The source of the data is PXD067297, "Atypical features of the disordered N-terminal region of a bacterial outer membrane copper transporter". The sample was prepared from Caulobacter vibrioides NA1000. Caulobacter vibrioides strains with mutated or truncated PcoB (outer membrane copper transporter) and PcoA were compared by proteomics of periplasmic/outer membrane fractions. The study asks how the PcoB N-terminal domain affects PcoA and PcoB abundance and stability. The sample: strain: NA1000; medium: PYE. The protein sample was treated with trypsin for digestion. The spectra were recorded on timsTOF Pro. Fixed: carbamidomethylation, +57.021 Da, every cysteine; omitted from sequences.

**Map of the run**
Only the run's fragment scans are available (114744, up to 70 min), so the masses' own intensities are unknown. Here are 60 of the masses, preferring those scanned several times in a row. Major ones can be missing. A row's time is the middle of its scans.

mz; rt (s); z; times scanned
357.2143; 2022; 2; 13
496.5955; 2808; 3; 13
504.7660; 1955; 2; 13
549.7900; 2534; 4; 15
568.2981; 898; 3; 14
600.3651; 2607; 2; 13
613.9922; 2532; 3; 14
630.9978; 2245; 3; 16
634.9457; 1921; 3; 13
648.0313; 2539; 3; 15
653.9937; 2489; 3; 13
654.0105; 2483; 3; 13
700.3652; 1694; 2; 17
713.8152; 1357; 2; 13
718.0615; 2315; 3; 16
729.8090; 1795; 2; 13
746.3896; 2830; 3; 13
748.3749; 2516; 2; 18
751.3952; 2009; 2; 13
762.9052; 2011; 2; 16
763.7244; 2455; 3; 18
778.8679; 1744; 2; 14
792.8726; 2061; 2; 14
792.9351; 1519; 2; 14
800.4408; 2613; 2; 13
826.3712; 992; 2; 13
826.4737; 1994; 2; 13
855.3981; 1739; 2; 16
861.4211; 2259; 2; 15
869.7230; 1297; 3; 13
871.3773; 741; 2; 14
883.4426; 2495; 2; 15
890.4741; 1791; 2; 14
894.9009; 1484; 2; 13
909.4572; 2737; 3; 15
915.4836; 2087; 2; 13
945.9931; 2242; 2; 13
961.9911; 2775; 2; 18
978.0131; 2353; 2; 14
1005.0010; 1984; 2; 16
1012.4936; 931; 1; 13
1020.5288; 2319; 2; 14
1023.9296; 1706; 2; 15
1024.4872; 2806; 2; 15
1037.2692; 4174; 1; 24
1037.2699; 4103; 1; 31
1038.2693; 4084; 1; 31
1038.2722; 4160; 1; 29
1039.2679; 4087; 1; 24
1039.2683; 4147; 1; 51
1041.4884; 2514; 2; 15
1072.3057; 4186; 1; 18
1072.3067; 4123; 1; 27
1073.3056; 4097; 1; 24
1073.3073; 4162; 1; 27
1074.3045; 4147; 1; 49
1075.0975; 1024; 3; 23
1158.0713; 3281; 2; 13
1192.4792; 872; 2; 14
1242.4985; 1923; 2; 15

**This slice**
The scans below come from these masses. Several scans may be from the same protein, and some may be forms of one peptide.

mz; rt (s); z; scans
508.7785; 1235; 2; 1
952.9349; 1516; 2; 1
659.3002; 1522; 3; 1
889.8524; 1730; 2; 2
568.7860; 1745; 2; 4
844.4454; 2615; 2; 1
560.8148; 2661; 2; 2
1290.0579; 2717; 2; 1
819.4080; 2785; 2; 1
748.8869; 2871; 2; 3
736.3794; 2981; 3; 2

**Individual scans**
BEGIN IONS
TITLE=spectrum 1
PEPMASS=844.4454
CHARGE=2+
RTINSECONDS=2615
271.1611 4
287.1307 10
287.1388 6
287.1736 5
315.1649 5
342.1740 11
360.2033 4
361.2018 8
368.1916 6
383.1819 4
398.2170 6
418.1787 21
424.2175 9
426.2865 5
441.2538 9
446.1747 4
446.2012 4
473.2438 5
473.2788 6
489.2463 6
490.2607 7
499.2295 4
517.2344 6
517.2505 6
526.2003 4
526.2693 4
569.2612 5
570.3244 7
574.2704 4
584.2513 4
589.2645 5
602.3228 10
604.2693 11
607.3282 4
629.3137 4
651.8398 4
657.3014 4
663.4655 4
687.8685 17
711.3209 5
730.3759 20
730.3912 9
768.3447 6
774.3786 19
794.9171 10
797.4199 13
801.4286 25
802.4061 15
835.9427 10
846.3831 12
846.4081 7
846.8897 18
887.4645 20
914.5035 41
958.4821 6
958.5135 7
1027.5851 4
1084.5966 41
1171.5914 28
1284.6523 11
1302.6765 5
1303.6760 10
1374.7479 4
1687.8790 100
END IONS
Matched peaks: y3 at 360.2033, y4 at 473.2788, y5 at 602.3228, y6 at 730.3912, y7 at 801.4286, y8 at 914.5035, y9 at 1027.5851, y10 at 1084.5966, y12 at 1302.6765, y12^2+ at 651.8398, y16^2+ at 794.9171, b4 at 315.1649, b6 at 517.2505, b7 at 604.2693, b9 at 774.3786, b10 at 887.4645, b11 at 958.5135, y12-H2O at 1284.6523, b5-H2O at 368.1916, b6-H2O at 499.2295, a6 at 489.2463, parent-NH3^2+ at 835.9427, parent at 1687.8790
Possible identities:
  VSGAAMSGLLAQELQGR	secure
Source protein: Methyltransferase (CCNA_01246, A0A0H3C7H4)

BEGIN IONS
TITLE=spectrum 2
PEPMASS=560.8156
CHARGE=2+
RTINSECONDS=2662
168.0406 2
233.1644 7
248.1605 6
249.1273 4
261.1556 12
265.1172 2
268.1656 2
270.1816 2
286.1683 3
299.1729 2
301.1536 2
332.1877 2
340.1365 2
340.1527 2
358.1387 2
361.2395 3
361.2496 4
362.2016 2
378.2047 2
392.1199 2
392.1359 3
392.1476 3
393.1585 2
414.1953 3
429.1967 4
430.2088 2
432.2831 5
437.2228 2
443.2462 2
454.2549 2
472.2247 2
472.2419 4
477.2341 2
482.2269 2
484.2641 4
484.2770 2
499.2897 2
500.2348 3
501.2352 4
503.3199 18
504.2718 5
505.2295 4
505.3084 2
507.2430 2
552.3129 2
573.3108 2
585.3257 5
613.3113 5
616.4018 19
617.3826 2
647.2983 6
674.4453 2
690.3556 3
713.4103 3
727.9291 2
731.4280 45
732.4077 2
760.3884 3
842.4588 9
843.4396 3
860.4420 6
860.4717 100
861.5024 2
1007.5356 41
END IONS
Matched peaks: y2 at 248.1605, y3 at 361.2395, y4 at 432.2831, y5 at 503.3199, y6 at 616.4018, y7 at 731.4280, y8 at 860.4717, y9 at 1007.5356, y9^2+ at 504.2718, b2 at 261.1556, b4 at 505.2295, b7 at 760.3884, y7-H2O at 713.4103, y8-H2O at 842.4588, y8-NH3 at 843.4396, a2 at 233.1644, a3 at 362.2016, a4 at 477.2341, FED internal at 392.1476, EDLA internal at 429.1967
Possible identities:
  LFEDLAALTK	secure
Source protein: Methyltransferase (CCNA_01246, A0A0H3C7H4)

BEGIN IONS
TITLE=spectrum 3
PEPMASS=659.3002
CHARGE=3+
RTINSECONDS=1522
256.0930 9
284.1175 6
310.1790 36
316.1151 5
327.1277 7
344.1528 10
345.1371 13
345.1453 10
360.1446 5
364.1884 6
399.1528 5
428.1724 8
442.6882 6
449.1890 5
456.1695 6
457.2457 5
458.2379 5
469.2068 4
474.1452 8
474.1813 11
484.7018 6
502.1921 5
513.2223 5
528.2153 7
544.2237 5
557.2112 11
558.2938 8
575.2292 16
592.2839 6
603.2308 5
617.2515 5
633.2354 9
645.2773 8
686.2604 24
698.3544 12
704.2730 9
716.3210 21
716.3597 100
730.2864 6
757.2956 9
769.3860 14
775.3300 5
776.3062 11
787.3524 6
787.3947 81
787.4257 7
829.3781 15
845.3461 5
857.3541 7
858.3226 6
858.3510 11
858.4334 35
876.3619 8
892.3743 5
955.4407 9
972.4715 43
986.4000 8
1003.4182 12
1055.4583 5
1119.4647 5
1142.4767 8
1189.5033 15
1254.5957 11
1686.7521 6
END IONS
Matched peaks: y2 at 310.1790, y3 at 457.2457, y4 at 558.2938, y6 at 716.3597, y7 at 787.3947, y8 at 858.4334, y9 at 972.4715, b4 at 345.1371, b5 at 474.1813, b6 at 575.2292, b7 at 704.2730, b9 at 876.3619, b12 at 1189.5033, y6-H2O at 698.3544, y7-H2O at 769.3860, y9-NH3 at 955.4407, y11-H2O^2+ at 592.2839, y12-H2O at 1254.5957, b3-H2O at 256.0930, b4-H2O at 327.1277, b5-H2O at 456.1695, b6-H2O at 557.2112, b7-H2O at 686.2604, b8-H2O at 757.2956, b9-H2O at 858.3510, b10-H2O at 986.4000, DAE internal at 316.1151, TQN internal at 344.1528
Possible identities:
  ASDAETEATQNAAGTTFYK	secure
Source protein: TonB-dependent outer membrane receptor (CCNA_01155, A0A0H3C8S1)

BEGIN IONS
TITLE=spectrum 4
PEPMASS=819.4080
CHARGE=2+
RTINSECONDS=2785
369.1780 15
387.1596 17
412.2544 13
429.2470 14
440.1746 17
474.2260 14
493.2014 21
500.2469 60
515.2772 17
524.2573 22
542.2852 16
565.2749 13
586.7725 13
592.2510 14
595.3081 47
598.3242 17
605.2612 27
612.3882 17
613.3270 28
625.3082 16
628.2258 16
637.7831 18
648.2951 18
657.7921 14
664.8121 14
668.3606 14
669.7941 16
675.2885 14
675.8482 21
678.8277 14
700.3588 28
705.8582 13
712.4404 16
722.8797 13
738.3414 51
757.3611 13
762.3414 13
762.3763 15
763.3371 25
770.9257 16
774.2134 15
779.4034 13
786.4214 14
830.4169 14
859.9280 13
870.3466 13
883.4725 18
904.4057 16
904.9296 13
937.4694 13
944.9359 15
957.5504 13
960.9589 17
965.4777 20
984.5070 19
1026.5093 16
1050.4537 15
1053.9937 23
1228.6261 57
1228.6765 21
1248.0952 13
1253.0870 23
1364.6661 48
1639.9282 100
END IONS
Matched peaks: y6 at 738.3414, b4 at 387.1596, b5 at 500.2469, b6 at 613.3270, b7 at 700.3588
Possible identities:
  NASNLISTVTNNYIN	favoured
Source protein: TonB-dependent outer membrane receptor (CCNA_01155, A0A0H3C8S1), if the peptide is right

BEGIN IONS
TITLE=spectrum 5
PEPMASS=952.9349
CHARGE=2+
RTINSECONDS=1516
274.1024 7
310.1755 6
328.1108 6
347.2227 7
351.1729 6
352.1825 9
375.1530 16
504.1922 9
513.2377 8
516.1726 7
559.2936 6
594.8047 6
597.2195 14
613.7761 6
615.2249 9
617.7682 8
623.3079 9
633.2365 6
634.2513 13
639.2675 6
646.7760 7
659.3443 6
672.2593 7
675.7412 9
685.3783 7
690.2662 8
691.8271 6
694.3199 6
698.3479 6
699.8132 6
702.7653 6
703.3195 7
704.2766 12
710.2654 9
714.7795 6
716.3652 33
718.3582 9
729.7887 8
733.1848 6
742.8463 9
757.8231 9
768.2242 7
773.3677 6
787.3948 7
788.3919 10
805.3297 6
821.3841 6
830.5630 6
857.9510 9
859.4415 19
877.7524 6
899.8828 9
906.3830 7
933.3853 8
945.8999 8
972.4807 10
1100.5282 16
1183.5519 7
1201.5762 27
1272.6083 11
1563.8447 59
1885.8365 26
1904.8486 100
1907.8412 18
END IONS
Relative to scan 3, the neutral mass is about 71.02 Da lighter. The peaks in common include that scan's y2, y6, y7 and y9. Moved by the same mass: scan 3's b7 to 633.2365 (b6 here), b9 to 805.3297 (b8 here).
Matched peaks: y2 at 310.1755, y5 at 659.3443, y6 at 716.3652, y7 at 787.3948, y9 at 972.4807, y10 at 1100.5282, y11 at 1201.5762, y12 at 1272.6083, b3 at 274.1024, b5 at 504.1922, b6 at 633.2365, b7 at 704.2766, b8 at 805.3297, b9 at 933.3853, y6-H2O at 698.3479, y11-H2O at 1183.5519, y14-H2O^2+ at 742.8463, b6-H2O at 615.2249, parent at 1904.8486, TTFY internal at 513.2377
Possible identities:
  SDAETEATQNAAGTTFYK	probable
Source protein: TonB-dependent outer membrane receptor (CCNA_01155, A0A0H3C8S1)

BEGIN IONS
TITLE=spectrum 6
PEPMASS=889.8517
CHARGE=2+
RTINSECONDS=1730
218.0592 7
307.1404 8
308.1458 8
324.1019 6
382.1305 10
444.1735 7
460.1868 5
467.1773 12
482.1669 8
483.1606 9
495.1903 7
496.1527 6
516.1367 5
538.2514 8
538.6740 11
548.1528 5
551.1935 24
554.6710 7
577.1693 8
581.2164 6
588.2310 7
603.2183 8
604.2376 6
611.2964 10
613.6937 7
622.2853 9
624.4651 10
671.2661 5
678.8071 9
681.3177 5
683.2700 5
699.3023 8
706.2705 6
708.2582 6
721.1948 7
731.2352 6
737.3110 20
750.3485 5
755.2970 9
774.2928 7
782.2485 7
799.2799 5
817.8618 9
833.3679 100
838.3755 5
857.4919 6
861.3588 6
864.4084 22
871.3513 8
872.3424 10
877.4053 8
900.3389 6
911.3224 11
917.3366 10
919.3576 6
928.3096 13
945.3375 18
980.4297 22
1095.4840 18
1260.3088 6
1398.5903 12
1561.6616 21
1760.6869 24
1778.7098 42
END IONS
Matched peaks: y2 at 307.1404, y5 at 622.2853, y6 at 737.3110, y9 at 1095.4840, y12 at 1398.5903, y13 at 1561.6616, y14^2+ at 861.3588, b2 at 218.0592, b4 at 482.1669, b8 at 945.3375, b5-H2O at 551.1935, b8-NH3 at 928.3096, YTSD internal at 467.1773
Possible identities:
  GCYTSDNFPN(+0.98)DSLCK	favoured
  GCYTSDN(+0.98)FPNDSLCK	outside chance
Source protein: TonB-dependent outer membrane receptor (CCNA_01155, A0A0H3C8S1)

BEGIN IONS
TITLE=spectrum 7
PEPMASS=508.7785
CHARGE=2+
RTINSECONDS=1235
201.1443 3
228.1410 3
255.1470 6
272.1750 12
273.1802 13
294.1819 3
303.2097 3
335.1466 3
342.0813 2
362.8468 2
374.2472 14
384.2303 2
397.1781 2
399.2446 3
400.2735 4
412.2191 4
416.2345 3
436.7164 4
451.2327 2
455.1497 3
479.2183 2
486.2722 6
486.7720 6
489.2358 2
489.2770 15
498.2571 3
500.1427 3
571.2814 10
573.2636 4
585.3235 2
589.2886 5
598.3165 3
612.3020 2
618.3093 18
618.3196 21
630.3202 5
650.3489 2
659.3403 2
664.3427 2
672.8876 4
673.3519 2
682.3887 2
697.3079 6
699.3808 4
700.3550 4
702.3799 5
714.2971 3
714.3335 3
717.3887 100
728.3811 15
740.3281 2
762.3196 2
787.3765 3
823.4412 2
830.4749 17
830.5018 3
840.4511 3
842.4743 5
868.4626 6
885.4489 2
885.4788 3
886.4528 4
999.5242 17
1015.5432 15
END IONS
Matched peaks: y2 at 303.2097, y3 at 374.2472, y4 at 489.2770, y5 at 618.3196, y6 at 717.3887, y7 at 830.4749, b3 at 399.2446, b6 at 714.3335, y6-H2O at 699.3808, y6-NH3 at 700.3550, a2 at 272.1750
Possible identities:
  WIVEDARK	secure
Source protein: Methyltransferase (CCNA_01246, A0A0H3C7H4)

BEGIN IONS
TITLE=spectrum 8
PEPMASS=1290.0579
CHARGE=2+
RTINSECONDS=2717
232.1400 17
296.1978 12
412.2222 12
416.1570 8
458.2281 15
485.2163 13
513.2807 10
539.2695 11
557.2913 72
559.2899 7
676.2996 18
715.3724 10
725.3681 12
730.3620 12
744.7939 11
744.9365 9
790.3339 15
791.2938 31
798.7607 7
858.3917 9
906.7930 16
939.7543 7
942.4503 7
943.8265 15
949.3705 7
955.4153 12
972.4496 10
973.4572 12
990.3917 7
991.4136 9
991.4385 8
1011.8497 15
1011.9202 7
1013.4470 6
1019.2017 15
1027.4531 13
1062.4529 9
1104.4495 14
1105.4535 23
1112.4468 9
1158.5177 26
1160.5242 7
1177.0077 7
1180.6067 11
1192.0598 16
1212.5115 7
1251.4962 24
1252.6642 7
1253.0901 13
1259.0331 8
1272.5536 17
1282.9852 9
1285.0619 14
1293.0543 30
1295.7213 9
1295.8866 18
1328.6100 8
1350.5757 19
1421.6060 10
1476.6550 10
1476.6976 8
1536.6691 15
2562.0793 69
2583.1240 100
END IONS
Matched peaks: y2 at 232.1400, y6 at 676.2996, y10 at 1104.4495, y11 at 1251.4962, y12 at 1350.5757, y13 at 1421.6060, y14 at 1536.6691, y18^2+ at 1011.9202, b4 at 458.2281, b5 at 557.2913, b7 at 858.3917, b8 at 972.4496, b10 at 1158.5177, b12 at 1328.6100, b6-H2O at 725.3681, b8-NH3 at 955.4153, b11-NH3 at 1212.5115, WDN internal at 416.1570, b8 isotope at 973.4572
Possible identities:
  LDQTVWDNADAVFDPTDEDEAGR	secure
Source protein: Methyltransferase (CCNA_01246, A0A0H3C7H4)

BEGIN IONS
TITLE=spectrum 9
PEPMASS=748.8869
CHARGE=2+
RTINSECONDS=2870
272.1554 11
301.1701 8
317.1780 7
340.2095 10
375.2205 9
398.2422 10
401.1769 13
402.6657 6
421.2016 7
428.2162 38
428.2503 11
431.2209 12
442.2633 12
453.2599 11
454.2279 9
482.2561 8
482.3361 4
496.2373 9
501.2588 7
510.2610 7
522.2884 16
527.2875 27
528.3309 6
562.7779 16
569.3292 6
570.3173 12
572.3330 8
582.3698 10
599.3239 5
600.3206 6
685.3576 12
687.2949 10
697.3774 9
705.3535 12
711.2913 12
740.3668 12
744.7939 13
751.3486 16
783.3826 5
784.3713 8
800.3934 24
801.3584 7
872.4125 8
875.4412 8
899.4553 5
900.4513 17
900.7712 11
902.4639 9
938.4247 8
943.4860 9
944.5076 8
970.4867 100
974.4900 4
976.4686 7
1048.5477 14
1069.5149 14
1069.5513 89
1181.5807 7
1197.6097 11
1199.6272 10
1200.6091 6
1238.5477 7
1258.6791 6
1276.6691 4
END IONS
Matched peaks: y3 at 375.2205, y4 at 522.2884, y5 at 685.3576, y6 at 800.3934, y7 at 899.4553, y8 at 970.4867, y9 at 1069.5513, y10 at 1197.6097, b4 at 428.2162, b5 at 527.2875, b7 at 697.3774, b5-NH3 at 510.2610, a3 at 272.1554, parent-NH3^2+ at 740.3668, QVAV internal at 398.2422
Possible identities:
  ADLQVAVDYFDIK	secure
Source protein: TonB-dependent outer membrane receptor (CCNA_01155, A0A0H3C8S1)

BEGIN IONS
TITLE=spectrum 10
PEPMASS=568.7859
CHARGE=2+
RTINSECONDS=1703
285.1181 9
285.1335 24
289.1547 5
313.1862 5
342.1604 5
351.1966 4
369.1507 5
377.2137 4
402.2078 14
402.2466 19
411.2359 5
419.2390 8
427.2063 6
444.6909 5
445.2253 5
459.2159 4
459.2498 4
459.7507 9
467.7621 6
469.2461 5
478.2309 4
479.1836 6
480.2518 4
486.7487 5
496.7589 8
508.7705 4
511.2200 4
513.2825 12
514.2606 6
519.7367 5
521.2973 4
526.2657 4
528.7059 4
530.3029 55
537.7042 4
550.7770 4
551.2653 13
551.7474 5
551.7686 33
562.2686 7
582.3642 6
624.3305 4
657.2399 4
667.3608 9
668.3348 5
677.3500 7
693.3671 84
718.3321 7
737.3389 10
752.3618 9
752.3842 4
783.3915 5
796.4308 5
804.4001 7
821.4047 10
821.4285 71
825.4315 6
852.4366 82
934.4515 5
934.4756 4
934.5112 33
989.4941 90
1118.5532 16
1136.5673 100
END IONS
Matched peaks: y3 at 419.2390, y5 at 667.3608, y7 at 852.4366, y8 at 989.4941, b2 at 285.1335, b3 at 342.1604, b6 at 718.3321, y3-NH3 at 402.2078, parent at 1136.5673
Possible identities:
  FHGQFTPFR	secure
Source protein: Methyltransferase (CCNA_01246, A0A0H3C7H4)

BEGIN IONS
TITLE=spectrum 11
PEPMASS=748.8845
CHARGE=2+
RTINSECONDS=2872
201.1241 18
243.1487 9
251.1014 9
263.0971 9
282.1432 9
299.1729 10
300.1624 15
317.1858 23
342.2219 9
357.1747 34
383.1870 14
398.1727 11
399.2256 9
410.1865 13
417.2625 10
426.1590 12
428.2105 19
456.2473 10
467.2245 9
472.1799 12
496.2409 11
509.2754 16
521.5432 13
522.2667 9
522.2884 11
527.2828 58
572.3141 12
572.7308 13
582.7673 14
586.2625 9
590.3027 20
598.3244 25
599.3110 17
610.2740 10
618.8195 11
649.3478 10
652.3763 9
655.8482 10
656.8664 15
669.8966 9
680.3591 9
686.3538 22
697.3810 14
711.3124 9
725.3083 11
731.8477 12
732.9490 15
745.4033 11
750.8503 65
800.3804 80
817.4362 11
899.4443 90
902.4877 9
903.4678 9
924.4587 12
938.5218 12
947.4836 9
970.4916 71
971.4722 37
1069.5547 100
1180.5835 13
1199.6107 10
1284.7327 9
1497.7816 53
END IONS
Same precursor as scan 9 and at about the same time. Recurring here: scan 9's b4, b5, b7, y4, y6, y7, y8 and y9.
Matched peaks: y4 at 522.2884, y6 at 800.3804, y7 at 899.4443, y8 at 970.4916, y9 at 1069.5547, y10^2+ at 599.3110, y11^2+ at 655.8482, b4 at 428.2105, b5 at 527.2828, b6 at 598.3244, b7 at 697.3810, y10-NH3 at 1180.5835, y10-H2O^2+ at 590.3027, b3-H2O at 282.1432, b5-H2O at 509.2754, b7-NH3 at 680.3591, QVA internal at 299.1729, DLQ internal at 357.1747, DLQV internal at 456.2473
Possible identities:
  ADLQVAVDYFDIK	secure
Source protein: TonB-dependent outer membrane receptor (CCNA_01155, A0A0H3C8S1)

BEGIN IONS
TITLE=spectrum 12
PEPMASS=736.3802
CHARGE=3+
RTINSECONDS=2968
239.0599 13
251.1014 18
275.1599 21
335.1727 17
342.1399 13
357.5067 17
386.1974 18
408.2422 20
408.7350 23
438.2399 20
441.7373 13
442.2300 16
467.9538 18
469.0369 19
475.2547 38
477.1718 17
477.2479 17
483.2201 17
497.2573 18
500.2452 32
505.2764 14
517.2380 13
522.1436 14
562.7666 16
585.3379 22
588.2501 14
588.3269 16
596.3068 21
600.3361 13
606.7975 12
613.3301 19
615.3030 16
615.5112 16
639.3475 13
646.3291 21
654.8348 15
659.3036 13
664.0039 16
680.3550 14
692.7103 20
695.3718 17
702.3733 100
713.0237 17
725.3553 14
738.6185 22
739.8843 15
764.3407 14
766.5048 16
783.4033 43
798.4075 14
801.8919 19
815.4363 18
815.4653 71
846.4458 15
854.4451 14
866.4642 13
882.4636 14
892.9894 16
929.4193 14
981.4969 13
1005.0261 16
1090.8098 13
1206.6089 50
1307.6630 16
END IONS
Matched peaks: y4 at 475.2547, y5 at 588.3269, y6 at 702.3733, y7 at 815.4653, y7^2+ at 408.2422, y10 at 1206.6089, y11 at 1307.6630, y15^2+ at 854.4451, b5 at 500.2452, b6 at 613.3301, y3-H2O at 386.1974, b5-NH3 at 483.2201, b6-NH3 at 596.3068, b8-H2O at 783.4033, b9-H2O at 882.4636, a6 at 585.3379, IAEQ internal at 442.2300
Possible identities:
  NASNLISTVTNNYINIAEQK	probable
Source protein: TonB-dependent outer membrane receptor (CCNA_01155, A0A0H3C8S1)

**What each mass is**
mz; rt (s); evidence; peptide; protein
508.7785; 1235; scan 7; WIVEDARK; Methyltransferase (A0A0H3C7H4)
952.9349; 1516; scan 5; SDAETEATQNAAGTTFYK; TonB-dependent outer membrane receptor (A0A0H3C8S1)
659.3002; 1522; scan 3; ASDAETEATQNAAGTTFYK; TonB-dependent outer membrane receptor (A0A0H3C8S1)
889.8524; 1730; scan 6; GCYTSDNFPN(+0.98)DSLCK (site uncertain); TonB-dependent outer membrane receptor (A0A0H3C8S1)
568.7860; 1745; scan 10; FHGQFTPFR; Methyltransferase (A0A0H3C7H4)
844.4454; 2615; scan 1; VSGAAMSGLLAQELQGR; Methyltransferase (A0A0H3C7H4)
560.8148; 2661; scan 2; LFEDLAALTK; Methyltransferase (A0A0H3C7H4)
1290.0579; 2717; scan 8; LDQTVWDNADAVFDPTDEDEAGR; Methyltransferase (A0A0H3C7H4)
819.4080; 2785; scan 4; NASNLISTVTNNYIN (uncertain); TonB-dependent outer membrane receptor (A0A0H3C8S1), if the peptide is right
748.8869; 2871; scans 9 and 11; ADLQVAVDYFDIK; TonB-dependent outer membrane receptor (A0A0H3C8S1)
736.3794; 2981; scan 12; NASNLISTVTNNYINIAEQK; TonB-dependent outer membrane receptor (A0A0H3C8S1)

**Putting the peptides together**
- Scans 1, 2, 7, 8 and 10: 5 peptides of Methyltransferase (CCNA_01246, A0A0H3C7H4). These scans cover residues 52-74, 94-102, 184-191, 224-233 and 255-271 of its 303 residues.
- Scans 3, 5, 6, 9, 11 and 12: 5 peptides of TonB-dependent outer membrane receptor (CCNA_01155, A0A0H3C8S1). These scans cover residues 744-756, 772-786, 791-810 and 888-906 of its 977 residues. Scan 4 may belong here too.